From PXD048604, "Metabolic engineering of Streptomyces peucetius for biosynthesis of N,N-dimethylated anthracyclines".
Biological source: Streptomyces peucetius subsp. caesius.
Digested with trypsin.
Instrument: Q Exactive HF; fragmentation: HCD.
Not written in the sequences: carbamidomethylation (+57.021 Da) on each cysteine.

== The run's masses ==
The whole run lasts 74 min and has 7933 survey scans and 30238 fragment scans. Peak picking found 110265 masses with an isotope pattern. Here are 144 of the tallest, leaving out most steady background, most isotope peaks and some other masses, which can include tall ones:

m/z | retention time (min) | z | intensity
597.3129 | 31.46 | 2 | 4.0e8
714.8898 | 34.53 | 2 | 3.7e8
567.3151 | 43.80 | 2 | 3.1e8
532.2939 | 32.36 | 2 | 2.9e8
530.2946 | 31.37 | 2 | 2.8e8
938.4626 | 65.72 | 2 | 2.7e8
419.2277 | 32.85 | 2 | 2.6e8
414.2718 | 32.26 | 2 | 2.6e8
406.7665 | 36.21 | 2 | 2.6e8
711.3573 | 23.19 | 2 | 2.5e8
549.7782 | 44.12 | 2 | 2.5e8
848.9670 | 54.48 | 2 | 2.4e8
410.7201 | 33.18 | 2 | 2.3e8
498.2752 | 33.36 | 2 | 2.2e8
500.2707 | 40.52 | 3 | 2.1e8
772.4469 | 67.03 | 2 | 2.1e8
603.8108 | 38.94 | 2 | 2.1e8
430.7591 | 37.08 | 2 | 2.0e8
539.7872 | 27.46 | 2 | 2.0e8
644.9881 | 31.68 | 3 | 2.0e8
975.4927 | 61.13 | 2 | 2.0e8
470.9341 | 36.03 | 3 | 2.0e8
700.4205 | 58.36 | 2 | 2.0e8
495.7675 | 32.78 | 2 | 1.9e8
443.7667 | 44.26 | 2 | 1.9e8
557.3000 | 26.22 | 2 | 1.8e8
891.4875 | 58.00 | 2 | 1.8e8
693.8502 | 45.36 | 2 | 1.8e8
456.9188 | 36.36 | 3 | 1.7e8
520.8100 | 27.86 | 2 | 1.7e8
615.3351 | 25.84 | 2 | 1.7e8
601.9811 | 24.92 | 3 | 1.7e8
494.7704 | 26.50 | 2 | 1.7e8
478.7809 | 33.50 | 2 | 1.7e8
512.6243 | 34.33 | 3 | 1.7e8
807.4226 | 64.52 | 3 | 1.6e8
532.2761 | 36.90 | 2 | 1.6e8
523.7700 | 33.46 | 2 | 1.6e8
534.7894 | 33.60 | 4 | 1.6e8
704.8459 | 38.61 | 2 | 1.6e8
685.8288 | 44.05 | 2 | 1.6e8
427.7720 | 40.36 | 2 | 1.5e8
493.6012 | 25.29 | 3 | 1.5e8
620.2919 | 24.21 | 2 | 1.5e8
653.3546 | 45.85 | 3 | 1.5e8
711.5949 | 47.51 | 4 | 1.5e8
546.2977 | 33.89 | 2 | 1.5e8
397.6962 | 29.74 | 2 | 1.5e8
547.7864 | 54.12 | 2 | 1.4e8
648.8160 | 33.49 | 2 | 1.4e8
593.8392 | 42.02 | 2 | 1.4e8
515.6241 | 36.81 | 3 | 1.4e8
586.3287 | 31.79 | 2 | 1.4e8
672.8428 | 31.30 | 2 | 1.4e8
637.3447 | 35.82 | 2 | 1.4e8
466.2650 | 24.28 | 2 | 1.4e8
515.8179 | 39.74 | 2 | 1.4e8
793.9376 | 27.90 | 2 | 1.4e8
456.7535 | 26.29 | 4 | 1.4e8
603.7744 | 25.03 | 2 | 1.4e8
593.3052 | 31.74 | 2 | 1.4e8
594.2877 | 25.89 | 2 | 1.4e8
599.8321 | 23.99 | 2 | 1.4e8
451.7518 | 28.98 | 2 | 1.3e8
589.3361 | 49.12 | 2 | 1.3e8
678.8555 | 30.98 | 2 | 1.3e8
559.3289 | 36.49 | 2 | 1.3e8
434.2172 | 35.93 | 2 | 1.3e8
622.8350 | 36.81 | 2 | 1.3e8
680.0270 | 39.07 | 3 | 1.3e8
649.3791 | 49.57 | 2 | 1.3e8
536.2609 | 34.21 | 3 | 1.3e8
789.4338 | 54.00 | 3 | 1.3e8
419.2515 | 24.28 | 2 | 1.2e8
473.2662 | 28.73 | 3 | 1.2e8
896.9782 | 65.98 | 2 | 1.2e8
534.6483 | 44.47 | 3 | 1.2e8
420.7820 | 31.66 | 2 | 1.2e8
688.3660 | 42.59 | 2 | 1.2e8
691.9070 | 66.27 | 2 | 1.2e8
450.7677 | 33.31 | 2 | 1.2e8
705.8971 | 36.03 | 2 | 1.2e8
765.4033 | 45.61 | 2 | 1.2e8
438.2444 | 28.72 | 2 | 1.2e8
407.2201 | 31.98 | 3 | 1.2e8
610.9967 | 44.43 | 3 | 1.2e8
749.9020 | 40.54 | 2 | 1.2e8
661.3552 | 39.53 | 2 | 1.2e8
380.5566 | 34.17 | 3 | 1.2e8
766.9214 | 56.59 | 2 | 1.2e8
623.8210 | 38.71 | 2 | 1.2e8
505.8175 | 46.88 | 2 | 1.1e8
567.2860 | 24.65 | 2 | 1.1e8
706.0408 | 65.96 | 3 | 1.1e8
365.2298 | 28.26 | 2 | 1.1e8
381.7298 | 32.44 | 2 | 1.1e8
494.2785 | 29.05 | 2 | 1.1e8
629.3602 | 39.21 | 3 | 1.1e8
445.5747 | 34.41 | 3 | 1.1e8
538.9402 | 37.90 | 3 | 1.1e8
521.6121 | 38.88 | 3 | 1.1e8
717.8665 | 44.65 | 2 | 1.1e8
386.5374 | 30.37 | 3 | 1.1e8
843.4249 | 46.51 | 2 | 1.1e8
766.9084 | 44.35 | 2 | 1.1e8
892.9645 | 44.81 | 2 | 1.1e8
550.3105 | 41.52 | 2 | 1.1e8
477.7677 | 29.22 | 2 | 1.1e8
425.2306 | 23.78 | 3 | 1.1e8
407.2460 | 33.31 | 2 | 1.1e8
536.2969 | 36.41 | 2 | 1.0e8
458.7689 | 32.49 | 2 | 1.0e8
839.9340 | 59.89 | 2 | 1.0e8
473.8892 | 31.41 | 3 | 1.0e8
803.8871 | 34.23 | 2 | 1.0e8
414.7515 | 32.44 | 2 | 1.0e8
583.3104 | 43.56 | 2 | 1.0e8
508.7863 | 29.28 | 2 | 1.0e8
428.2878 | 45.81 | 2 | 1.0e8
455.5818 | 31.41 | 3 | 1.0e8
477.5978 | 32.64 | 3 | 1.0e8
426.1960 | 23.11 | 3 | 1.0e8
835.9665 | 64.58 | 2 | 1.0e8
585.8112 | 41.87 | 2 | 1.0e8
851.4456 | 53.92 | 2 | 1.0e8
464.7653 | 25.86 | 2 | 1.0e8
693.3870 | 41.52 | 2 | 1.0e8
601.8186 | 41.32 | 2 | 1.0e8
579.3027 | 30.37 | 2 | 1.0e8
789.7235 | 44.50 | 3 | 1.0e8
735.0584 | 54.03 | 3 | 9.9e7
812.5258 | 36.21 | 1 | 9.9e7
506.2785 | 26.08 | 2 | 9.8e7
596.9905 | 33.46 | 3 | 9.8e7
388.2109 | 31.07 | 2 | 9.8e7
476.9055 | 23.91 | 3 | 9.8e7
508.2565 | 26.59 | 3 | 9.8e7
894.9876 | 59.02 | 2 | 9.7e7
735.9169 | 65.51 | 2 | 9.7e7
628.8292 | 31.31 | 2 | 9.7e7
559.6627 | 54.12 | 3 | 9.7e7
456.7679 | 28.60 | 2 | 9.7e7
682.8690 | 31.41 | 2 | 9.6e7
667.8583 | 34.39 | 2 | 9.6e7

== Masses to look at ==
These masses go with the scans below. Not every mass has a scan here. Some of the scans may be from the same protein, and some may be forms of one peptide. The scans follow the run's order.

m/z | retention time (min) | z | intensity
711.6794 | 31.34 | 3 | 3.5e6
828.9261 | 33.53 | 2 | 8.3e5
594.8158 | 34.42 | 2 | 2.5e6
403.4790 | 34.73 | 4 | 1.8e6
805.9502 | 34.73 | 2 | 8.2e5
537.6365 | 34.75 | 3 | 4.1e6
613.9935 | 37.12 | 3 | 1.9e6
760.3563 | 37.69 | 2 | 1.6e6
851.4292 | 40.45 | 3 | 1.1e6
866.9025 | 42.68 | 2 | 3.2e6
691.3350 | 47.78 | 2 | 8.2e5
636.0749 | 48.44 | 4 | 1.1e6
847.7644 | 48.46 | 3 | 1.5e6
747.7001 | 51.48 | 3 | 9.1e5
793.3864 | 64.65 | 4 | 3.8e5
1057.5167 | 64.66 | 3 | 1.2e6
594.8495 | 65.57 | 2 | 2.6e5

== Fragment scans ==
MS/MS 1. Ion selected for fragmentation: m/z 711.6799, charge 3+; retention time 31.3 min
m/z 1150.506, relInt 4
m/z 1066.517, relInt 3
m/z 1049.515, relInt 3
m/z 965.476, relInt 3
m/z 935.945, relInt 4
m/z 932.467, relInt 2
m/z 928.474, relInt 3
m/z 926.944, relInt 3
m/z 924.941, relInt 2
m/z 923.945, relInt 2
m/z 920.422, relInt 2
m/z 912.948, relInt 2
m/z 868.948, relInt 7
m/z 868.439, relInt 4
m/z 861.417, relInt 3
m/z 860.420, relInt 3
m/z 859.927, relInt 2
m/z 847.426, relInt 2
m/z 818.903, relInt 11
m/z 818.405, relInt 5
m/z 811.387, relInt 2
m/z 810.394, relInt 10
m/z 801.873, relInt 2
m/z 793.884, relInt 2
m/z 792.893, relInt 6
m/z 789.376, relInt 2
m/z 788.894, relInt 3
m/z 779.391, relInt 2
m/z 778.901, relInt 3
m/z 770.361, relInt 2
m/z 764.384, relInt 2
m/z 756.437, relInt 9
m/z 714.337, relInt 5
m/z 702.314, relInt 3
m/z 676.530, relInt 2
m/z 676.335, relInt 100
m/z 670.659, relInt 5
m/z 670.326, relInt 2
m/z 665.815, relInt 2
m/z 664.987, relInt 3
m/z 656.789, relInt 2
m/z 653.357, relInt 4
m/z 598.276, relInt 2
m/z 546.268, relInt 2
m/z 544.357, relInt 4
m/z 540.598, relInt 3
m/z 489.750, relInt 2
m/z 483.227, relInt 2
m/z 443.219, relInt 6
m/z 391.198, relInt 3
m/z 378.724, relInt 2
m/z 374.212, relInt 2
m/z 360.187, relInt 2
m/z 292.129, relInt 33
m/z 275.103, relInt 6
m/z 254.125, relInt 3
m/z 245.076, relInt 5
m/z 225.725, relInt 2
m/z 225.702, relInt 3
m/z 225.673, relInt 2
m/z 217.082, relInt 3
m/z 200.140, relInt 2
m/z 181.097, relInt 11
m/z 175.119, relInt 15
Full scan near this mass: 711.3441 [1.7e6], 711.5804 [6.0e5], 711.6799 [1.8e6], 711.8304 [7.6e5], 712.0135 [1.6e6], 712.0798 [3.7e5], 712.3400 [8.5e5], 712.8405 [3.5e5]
Possible identities: not identified

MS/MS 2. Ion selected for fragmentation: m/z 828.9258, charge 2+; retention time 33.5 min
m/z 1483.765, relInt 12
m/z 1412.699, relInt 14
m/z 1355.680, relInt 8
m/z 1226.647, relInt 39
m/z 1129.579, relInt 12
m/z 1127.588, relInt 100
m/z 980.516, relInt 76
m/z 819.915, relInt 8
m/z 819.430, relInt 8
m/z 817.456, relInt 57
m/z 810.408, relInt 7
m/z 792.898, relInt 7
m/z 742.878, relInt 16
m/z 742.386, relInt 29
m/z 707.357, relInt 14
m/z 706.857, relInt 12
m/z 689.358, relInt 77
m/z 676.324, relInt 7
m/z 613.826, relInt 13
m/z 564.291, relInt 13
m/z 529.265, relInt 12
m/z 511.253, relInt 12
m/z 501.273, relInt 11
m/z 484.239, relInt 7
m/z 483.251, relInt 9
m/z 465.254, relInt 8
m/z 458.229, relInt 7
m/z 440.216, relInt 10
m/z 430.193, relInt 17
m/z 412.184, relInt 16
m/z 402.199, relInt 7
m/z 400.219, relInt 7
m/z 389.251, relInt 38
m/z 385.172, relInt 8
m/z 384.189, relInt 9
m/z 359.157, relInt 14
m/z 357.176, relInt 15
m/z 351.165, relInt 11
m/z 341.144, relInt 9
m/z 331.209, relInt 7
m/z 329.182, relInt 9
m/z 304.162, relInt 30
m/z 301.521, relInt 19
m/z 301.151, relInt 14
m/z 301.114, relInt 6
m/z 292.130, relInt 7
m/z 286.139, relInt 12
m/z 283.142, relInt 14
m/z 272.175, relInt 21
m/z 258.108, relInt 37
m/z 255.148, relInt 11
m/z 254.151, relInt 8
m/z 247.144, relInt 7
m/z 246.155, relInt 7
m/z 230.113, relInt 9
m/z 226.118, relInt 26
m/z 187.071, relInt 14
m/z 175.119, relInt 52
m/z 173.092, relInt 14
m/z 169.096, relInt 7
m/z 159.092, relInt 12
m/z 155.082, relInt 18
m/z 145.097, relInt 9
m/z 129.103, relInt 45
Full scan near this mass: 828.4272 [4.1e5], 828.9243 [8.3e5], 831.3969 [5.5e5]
Possible identities:
1. ATAGEVFYKGQDITR at M+1 - near certain
Interpreted peaks:
a2	145.10
b2-H2O	155.08
b2	173.09
y1	175.12
internal GE	187.07
b3-H2O	226.12
internal TAG	230.11
internal VF	247.14
internal AGE	258.11
b4-H2O	283.14
internal GEV	286.14
internal GQD	301.11
b4	301.15
internal QDI	357.18
internal TAGE	359.16
y3	389.25
y7-H2O^2	400.22
a5	402.20
b5-H2O	412.18
b5	430.19
b9^2	484.24
b6-H2O	511.25
b6	529.27
y9^2	564.29
y10^2	613.83
b7	676.32
y6	689.36
y12^2	706.86
y12^2 isotope	707.36
y13^2	742.39
y14^2	792.90
y7	817.46
p-H2O^2	819.43
p-NH3^2	819.92
y8	980.52
y9	1127.59
y10	1226.65
y11	1355.68
y12	1412.70
y13	1483.77

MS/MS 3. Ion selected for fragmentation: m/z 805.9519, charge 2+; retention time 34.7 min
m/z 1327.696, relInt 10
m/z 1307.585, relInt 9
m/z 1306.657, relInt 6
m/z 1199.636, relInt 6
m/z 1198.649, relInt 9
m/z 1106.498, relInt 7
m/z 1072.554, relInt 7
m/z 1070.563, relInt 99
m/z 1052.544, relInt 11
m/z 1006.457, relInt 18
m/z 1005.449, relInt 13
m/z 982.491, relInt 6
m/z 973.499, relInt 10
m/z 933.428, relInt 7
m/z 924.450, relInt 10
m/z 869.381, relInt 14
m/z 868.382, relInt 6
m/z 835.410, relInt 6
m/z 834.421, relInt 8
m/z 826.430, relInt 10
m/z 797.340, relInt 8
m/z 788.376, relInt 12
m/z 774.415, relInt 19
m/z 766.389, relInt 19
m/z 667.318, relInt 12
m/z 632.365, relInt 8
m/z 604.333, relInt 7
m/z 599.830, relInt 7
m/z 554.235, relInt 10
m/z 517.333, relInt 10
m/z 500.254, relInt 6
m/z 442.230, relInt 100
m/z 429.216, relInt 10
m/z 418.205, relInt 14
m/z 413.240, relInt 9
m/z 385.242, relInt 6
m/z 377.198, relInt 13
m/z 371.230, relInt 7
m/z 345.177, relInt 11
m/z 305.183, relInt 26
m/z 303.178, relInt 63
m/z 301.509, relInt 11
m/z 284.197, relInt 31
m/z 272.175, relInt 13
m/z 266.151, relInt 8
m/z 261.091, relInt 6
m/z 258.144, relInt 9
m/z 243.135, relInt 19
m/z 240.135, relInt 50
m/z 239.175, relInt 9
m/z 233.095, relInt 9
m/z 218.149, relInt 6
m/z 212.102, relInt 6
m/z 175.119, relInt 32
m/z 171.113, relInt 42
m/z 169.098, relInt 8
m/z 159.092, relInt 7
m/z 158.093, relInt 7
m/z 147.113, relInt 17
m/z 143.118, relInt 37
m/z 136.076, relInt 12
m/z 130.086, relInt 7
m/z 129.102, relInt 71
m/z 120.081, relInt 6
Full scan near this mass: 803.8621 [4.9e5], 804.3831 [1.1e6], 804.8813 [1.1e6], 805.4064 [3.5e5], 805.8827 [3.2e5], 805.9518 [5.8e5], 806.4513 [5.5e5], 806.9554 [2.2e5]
Possible identities:
1. AVIEKPFGHDLVSAK - near certain
Interpreted peaks:
F immonium	120.08
y1-H2O	129.10
y1-NH3	130.09
a2	143.12
y1	147.11
b2	171.11
y2	218.15
internal VSA-H2O	240.14
internal VSA	258.14
b3	284.20
y3	305.18
internal IEK	371.23
a4	385.24
b4	413.24
y5	517.33
internal PFGHD	554.24
y11^2	599.83
b11^2	604.33
y6	632.37
internal PFGHDL	667.32
y8	826.43
y9	973.50
y10-H2O	1052.54
y10	1070.56
y11	1198.65
y12	1327.70

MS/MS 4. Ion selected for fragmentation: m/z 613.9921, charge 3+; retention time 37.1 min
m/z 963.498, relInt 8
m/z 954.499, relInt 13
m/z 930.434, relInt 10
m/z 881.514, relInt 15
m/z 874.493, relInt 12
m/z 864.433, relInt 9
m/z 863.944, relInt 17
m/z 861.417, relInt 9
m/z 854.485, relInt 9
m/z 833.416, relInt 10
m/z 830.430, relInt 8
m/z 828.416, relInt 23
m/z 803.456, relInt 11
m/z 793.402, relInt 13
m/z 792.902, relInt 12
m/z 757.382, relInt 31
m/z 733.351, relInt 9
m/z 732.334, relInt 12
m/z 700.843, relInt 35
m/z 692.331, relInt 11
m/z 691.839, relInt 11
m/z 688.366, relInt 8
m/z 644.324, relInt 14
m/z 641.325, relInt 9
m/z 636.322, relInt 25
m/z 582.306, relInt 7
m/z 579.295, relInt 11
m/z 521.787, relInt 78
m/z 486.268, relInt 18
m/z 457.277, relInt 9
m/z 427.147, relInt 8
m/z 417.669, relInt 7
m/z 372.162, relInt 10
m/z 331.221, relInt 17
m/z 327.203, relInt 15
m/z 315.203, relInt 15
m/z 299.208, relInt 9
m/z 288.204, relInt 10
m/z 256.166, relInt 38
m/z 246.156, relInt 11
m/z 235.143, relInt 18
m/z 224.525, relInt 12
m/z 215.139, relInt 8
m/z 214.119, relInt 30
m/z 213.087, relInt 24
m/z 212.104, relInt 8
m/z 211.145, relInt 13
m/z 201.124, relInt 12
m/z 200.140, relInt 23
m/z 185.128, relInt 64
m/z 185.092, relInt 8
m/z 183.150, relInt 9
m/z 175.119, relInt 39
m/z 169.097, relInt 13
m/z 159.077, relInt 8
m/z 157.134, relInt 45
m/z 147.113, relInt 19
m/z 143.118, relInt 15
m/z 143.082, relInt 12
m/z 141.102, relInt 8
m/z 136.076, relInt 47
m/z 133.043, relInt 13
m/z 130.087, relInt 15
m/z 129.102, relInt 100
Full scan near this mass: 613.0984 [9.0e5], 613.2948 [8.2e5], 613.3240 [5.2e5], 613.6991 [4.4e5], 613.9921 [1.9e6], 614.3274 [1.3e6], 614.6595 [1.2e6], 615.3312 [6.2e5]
Possible identities:
1. LAAALENDAPLTAEERR - near certain
Interpreted peaks:
internal AP-CO	141.10
internal AA	143.08
a2	157.13
internal AP	169.10
y1	175.12
internal PL-CO	183.15
b2	185.13
internal PL	211.15
internal AAA	214.12
internal LT	215.14
b3	256.17
a4	299.21
b4	327.20
y2	331.22
y8^2	486.27
y9^2	521.79
y10^2	579.30
y11^2	636.32
y12-H2O^2	691.84
y12-NH3^2	692.33
y12^2	700.84
y13^2	757.38
y14^2	792.90
y14^2 isotope	793.40
y15^2	828.42
y16^2	863.94
y8-NH3	954.50

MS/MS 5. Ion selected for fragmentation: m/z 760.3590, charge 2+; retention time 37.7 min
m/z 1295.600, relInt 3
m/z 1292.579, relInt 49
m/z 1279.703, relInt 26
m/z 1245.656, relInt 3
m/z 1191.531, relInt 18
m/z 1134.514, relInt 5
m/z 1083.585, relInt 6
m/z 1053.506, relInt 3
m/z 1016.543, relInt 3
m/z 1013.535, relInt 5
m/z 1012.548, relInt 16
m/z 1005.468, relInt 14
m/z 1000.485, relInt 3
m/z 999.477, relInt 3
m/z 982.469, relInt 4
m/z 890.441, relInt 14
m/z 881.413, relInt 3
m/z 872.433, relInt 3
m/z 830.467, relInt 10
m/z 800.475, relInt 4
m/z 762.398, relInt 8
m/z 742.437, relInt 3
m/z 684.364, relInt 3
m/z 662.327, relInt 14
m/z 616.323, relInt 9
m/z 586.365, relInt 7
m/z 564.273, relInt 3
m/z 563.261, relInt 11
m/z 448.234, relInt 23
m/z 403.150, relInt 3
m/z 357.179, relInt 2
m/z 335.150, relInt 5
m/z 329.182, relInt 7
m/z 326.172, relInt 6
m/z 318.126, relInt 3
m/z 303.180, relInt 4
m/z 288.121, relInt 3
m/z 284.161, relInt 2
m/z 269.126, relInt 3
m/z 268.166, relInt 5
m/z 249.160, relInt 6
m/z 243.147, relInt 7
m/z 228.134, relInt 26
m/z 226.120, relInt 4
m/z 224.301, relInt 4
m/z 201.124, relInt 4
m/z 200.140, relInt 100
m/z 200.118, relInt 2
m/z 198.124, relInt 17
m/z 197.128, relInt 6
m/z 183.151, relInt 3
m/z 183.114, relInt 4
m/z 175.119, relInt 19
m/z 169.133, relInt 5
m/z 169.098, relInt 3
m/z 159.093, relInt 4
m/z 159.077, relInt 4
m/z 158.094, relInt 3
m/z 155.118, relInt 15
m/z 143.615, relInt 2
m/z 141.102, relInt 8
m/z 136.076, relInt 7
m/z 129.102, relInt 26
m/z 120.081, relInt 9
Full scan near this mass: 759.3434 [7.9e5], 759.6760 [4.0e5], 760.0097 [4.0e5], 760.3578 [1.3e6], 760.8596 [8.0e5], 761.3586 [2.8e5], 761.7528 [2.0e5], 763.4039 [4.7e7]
Possible identities: unidentified

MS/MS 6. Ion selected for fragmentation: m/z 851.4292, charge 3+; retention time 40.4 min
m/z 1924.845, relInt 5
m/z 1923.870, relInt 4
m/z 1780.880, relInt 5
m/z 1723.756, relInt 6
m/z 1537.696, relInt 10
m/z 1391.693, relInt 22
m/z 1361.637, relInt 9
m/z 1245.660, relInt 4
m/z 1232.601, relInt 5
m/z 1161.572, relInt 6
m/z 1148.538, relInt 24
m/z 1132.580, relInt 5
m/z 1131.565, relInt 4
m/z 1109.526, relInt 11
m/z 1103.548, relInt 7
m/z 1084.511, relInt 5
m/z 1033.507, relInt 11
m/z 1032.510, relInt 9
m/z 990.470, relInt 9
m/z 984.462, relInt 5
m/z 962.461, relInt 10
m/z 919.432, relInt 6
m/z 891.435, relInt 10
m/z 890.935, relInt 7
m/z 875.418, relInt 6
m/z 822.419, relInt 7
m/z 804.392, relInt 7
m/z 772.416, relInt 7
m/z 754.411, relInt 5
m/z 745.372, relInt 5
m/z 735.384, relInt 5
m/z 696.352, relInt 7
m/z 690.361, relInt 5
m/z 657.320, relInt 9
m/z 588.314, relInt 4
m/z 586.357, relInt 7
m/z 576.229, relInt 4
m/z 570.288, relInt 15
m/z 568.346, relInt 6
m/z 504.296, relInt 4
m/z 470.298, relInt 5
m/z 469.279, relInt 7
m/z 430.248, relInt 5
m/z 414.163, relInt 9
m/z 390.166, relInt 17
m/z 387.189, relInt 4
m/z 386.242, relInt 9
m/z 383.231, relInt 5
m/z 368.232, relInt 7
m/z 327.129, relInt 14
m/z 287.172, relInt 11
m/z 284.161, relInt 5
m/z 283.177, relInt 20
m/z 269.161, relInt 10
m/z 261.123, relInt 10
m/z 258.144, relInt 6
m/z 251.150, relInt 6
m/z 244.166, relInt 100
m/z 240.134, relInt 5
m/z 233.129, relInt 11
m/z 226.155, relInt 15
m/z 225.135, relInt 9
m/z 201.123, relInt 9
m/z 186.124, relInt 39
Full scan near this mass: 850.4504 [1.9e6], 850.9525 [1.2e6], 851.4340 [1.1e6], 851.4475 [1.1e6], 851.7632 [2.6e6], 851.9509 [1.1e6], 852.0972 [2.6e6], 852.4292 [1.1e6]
Possible identities:
1. GKTVTVGEPYEPGKFSAFSPNDPK - near certain
Interpreted peaks:
b2	186.12
internal TV	201.12
y2-H2O	226.16
internal PY-CO	233.13
internal TVG-H2O	240.13
y2	244.17
internal TVG	258.14
internal PY	261.12
b3-H2O	269.16
internal PGK	283.18
b3	287.17
internal PND	327.13
b4-H2O	368.23
b4	386.24
internal TVGE	387.19
internal EPY	390.17
internal SPND	414.16
internal PGKF	430.25
b5-H2O	469.28
b6-H2O	568.35
y5	570.29
b6	586.36
internal PGKFSA	588.31
y6	657.32
y13^2	696.35
b8-H2O	754.41
b8	772.42
y7	804.39
y8	875.42
y16^2	890.94
y16^2 isotope	891.44
y9	962.46
y19^2	1033.51
y10	1109.53
b11	1161.57
y13	1391.69
y16	1780.88

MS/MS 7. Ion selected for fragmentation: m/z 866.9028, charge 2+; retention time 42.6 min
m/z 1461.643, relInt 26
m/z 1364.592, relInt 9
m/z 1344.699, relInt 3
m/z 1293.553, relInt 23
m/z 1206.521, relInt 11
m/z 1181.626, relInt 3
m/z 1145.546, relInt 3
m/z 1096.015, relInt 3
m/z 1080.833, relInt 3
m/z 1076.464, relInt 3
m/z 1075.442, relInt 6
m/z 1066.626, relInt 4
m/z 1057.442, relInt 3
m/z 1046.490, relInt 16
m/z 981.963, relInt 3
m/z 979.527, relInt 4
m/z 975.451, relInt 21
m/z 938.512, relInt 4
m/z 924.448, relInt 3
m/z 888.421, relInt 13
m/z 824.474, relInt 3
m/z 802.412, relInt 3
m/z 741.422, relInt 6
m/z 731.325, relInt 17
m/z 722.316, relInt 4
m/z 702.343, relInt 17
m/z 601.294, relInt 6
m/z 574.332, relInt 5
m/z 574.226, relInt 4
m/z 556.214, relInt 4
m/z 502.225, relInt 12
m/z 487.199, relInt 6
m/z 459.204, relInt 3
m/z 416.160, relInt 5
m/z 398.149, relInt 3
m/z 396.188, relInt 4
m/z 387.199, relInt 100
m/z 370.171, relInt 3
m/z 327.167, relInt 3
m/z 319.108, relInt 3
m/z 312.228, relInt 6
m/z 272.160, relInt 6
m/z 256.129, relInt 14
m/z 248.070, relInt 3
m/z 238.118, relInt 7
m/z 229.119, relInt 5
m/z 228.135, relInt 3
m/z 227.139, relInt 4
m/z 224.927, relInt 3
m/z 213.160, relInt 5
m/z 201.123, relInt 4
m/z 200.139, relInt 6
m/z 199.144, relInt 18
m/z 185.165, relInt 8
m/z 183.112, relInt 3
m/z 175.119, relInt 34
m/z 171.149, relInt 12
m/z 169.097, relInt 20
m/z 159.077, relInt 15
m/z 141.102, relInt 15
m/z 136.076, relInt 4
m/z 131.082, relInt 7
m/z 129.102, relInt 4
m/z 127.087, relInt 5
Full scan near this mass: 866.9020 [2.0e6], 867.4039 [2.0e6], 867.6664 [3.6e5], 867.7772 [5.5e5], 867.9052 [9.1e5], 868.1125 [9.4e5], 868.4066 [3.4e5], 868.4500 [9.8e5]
Possible identities:
1. SALPASCASWTVDPDR - near certain
Interpreted peaks:
a2	131.08
internal PA-CO	141.10
b2	159.08
internal PA	169.10
y1	175.12
internal TV-H2O	183.11
internal TV	201.12
internal PAS-H2O	238.12
internal SC	248.07
internal PAS	256.13
b3	272.16
internal ASC	319.11
y3-NH3	370.17
y3	387.20
internal PASC	416.16
internal PASCA	487.20
y4	502.23
internal PASCAS	574.23
y5	601.29
y6	702.34
y13-H2O^2	722.32
y13^2	731.33
y7	888.42
y8	975.45
y9	1046.49
y10	1206.52
y11	1293.55
y12	1364.59
y13	1461.64

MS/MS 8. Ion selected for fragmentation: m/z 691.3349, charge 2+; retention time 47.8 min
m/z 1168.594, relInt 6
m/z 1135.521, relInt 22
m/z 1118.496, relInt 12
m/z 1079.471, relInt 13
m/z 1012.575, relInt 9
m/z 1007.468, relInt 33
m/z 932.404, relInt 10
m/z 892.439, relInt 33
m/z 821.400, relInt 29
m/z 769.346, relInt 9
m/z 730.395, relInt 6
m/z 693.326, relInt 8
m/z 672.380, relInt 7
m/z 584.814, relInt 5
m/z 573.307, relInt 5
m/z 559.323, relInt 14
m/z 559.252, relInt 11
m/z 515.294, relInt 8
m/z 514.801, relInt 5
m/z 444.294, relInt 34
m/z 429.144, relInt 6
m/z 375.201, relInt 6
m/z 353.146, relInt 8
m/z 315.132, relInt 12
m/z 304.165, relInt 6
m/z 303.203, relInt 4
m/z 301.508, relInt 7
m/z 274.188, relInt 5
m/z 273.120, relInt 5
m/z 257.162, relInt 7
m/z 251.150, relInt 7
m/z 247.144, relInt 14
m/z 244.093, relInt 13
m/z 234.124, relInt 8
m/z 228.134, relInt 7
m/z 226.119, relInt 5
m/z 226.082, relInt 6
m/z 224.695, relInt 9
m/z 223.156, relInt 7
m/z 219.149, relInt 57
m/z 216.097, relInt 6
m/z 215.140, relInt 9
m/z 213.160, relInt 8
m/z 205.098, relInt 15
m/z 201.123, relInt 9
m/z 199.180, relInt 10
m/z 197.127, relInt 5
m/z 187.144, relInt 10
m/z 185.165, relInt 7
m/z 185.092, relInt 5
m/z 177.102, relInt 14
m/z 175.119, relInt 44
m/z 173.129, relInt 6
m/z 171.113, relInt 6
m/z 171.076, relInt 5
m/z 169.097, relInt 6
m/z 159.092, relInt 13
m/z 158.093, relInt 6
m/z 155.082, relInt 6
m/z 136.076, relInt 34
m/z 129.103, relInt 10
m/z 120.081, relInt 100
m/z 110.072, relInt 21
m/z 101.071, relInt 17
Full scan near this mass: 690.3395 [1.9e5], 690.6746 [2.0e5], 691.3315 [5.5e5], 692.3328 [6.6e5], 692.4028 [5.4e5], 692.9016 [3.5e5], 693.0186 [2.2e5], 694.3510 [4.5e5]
Possible identities:
1. FVQDAMMDAVVR - near certain
Interpreted peaks:
Q immonium	101.07
F immonium	120.08
y1-NH3	158.09
internal AV	171.11
y1	175.12
internal QD-CO	216.10
a2	219.15
internal VQ	228.13
internal QD	244.09
b2	247.14
y2-NH3	257.16
y2	274.19
internal QDA	315.13
b3	375.20
y4	444.29
y5	559.32
y7	821.40
y8	892.44
y9	1007.47
y10-NH3	1118.50
y10	1135.52

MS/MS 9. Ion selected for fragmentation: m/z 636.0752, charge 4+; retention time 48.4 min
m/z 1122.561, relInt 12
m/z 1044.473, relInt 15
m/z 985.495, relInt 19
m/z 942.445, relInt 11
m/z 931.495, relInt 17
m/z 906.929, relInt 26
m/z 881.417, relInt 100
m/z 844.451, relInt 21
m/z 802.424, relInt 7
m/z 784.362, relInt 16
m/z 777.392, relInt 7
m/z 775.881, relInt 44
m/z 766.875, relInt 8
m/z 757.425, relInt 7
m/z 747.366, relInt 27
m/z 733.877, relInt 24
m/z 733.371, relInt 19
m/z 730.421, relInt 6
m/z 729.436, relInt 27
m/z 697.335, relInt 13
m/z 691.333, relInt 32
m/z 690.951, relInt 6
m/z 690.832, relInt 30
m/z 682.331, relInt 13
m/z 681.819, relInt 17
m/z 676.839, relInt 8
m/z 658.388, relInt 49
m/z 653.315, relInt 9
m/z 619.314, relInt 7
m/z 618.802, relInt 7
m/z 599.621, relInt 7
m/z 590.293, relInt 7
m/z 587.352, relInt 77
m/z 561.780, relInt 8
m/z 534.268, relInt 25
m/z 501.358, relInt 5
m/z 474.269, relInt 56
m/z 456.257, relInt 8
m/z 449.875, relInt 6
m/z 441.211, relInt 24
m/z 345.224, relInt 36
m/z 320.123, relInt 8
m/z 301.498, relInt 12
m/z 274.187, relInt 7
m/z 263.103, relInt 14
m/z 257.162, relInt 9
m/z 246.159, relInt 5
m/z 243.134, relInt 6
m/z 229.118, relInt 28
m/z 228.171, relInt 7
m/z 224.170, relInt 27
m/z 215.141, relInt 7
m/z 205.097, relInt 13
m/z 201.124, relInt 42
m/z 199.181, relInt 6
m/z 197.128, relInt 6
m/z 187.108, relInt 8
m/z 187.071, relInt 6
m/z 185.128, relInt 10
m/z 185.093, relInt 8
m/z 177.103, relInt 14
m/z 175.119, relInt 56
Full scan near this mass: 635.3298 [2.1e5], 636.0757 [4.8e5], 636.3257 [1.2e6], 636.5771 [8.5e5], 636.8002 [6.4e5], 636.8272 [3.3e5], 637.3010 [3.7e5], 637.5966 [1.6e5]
Possible identities:
1. IRELGEASEHGGSGLGFDAALEAVR - near certain
Interpreted peaks:
y1	175.12
internal GF-CO	177.10
internal AL	185.13
internal GE	187.07
internal GF	205.10
internal EL-CO	215.14
internal EL	243.13
y2-NH3	257.16
internal FD	263.10
y2	274.19
internal GFD	320.12
y3	345.22
y4-H2O	456.26
y4	474.27
b10^2	561.78
y5	587.35
b11^2	590.29
b12^2	618.80
b13-H2O^2	653.32
y6	658.39
b14-H2O^2	681.82
b14^2	690.83
b14^2 isotope	691.33
b15^2	747.37
b16-H2O^2	766.88
b16^2	775.88
y8	844.45
b18^2	906.93
b19^2	942.45
b9	985.50
b10	1122.56

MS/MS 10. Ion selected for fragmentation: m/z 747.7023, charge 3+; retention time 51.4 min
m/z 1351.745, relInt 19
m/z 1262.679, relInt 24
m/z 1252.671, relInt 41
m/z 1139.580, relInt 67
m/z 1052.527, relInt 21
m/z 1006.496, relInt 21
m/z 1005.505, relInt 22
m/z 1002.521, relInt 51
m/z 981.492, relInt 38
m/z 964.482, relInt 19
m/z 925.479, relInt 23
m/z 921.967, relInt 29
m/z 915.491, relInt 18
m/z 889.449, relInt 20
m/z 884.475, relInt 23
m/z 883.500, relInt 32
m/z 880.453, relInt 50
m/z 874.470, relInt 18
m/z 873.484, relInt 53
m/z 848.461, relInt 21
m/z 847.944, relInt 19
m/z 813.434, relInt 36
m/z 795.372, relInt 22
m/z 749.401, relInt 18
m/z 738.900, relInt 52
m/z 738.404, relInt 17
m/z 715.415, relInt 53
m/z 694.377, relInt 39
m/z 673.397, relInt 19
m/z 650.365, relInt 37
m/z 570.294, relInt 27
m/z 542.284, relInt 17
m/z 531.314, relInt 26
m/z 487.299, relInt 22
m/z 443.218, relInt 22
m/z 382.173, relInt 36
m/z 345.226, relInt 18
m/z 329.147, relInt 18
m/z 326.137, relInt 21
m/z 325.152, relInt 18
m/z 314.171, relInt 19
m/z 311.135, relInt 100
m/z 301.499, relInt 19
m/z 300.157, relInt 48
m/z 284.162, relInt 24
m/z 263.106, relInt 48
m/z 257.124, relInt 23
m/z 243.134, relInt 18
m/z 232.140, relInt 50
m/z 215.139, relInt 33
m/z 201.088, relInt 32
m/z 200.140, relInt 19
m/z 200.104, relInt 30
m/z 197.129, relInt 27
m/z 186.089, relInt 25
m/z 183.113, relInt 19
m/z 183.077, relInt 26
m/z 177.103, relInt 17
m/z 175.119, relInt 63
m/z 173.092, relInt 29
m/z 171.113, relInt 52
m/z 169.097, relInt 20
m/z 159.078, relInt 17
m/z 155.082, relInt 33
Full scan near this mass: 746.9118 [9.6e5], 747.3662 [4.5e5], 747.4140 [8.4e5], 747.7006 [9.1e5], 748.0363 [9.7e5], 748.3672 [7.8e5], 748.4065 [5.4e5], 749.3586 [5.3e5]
Possible identities:
1. EAQSMSANAVLHEAETQVLGR - near certain
Interpreted peaks:
a2	173.09
y1	175.12
b2-H2O	183.08
b2	201.09
y2	232.14
internal ANA	257.12
b3-H2O	311.14
b3	329.15
y3	345.23
y10^2	570.29
y6	673.40
y16^2	847.94
y8	873.48
y9	1002.52
y10	1139.58
y11	1252.67
y12	1351.75

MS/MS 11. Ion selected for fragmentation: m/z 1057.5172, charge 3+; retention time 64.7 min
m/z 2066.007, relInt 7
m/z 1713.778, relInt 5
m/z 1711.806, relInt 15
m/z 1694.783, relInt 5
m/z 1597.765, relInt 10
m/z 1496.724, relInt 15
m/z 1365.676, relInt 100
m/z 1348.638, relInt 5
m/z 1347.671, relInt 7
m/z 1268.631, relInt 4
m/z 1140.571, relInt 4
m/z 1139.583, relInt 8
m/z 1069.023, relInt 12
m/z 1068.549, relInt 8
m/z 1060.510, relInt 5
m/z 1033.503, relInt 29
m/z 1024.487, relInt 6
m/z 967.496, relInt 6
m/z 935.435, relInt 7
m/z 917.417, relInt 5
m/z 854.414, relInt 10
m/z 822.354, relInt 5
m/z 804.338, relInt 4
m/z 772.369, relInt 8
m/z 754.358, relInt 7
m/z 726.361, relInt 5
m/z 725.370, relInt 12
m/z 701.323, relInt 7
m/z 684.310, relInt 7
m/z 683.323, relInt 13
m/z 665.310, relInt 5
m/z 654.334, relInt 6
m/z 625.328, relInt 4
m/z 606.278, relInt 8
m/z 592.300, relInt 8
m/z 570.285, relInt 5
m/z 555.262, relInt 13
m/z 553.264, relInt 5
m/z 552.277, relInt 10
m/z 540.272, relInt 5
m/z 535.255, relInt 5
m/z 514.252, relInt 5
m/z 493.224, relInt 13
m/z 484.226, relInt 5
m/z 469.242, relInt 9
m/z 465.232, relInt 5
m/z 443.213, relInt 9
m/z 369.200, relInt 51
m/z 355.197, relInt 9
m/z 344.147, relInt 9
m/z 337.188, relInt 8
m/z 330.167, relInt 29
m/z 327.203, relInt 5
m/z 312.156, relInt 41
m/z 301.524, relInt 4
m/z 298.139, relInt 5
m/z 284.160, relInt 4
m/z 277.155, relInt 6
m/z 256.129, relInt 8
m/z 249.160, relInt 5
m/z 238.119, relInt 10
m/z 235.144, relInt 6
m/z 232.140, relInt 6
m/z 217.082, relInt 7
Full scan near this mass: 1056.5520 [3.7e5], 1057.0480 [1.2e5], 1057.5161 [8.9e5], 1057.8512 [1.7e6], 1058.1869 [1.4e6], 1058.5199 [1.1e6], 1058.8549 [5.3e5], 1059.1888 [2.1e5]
Possible identities:
1. DTLYVDDLVAPGTVNTMPEATLEAVADHGR - near certain
Interpreted peaks:
b2	217.08
y2	232.14
internal PGT-H2O	238.12
internal LY-CO	249.16
internal PGT	256.13
internal LY	277.16
internal PEA	298.14
b3-H2O	312.16
b3	330.17
internal DDL	344.15
internal PGTV	355.20
y3	369.20
internal VDDL	443.21
a4	465.23
internal PGTVN	469.24
y4	484.23
b4	493.22
y5	555.26
internal PGTVNT	570.29
b5	592.30
y6	654.33
y7	725.37
b7-H2O	804.34
b7	822.35
y8	854.41
b8-H2O	917.42
b8	935.44
y9	967.50
y20-H2O^2	1024.49
y20^2	1033.50
y21-NH3^2	1060.51
y10	1068.55
y21^2	1069.02
y11	1139.58
y12	1268.63
y13-H2O	1347.67
y13-NH3	1348.64
y13	1365.68
y14	1496.72
y15	1597.77
y16-NH3	1694.78
y16	1711.81
y20	2066.01

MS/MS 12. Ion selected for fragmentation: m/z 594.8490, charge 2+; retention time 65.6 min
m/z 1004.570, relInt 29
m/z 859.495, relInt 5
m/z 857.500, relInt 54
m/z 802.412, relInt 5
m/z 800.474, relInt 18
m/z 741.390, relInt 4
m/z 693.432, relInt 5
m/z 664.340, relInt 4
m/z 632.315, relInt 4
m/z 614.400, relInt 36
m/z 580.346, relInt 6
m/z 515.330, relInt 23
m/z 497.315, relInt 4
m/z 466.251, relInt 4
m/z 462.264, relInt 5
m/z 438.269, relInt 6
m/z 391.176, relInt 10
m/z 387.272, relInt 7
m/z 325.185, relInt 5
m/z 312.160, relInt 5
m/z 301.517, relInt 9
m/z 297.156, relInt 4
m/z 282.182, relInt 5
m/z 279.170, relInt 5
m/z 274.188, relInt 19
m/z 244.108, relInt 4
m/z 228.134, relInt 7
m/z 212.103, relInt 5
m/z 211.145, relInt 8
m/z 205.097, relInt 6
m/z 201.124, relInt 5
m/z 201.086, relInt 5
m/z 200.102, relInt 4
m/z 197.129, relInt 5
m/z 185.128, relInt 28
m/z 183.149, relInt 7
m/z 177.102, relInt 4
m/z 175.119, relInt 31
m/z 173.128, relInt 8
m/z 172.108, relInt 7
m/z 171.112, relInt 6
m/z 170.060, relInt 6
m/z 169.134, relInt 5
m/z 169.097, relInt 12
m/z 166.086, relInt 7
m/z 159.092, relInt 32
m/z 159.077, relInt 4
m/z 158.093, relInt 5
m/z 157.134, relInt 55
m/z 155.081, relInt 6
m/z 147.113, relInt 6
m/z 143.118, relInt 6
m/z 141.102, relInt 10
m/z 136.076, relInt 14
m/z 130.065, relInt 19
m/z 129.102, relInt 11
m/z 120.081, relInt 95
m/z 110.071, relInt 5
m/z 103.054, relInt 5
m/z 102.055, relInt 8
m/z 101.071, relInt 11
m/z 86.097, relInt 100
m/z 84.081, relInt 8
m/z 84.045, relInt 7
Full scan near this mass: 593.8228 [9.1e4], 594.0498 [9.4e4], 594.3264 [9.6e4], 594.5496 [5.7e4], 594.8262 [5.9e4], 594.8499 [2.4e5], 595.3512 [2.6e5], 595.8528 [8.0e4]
Possible identities:
1. ALFGWVQLVR - near certain
From: Uncharacterized protein (OGH68_16320, A0ABY6I7A4)
Interpreted peaks:
Q-NH3 immonium	84.05
L/I immonium	86.10
Q immonium	101.07
F immonium	120.08
a2	157.13
y1-NH3	158.09
W immonium	159.09
y1	175.12
internal FG-CO	177.10
b2	185.13
internal FG	205.10
internal VQ	228.13
internal GW	244.11
y2	274.19
y3	387.27
internal FGW	391.18
y4	515.33
y5	614.40
y6	800.47
y7	857.50
y8	1004.57

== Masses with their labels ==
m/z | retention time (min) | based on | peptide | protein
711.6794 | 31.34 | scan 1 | unknown | -
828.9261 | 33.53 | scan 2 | ATAGEVFYKGQDITR at M+1 | -
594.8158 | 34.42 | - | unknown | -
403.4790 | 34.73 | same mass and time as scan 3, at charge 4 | AVIEKPFGHDLVSAK | -
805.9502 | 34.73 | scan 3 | AVIEKPFGHDLVSAK | -
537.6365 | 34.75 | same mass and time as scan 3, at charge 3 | AVIEKPFGHDLVSAK | -
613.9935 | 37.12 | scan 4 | LAAALENDAPLTAEERR | -
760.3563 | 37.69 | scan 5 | unknown | -
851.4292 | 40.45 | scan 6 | GKTVTVGEPYEPGKFSAFSPNDPK | -
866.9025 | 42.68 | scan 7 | SALPASCASWTVDPDR | -
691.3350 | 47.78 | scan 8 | FVQDAMMDAVVR | -
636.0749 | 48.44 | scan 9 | IRELGEASEHGGSGLGFDAALEAVR | -
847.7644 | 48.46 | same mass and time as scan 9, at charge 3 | IRELGEASEHGGSGLGFDAALEAVR | -
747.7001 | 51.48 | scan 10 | EAQSMSANAVLHEAETQVLGR | -
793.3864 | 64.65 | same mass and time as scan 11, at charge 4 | DTLYVDDLVAPGTVNTMPEATLEAVADHGR | -
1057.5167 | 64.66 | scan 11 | DTLYVDDLVAPGTVNTMPEATLEAVADHGR | -
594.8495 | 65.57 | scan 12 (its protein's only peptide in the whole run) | ALFGWVQLVR | Uncharacterized protein (A0ABY6I7A4) (rests on one peptide)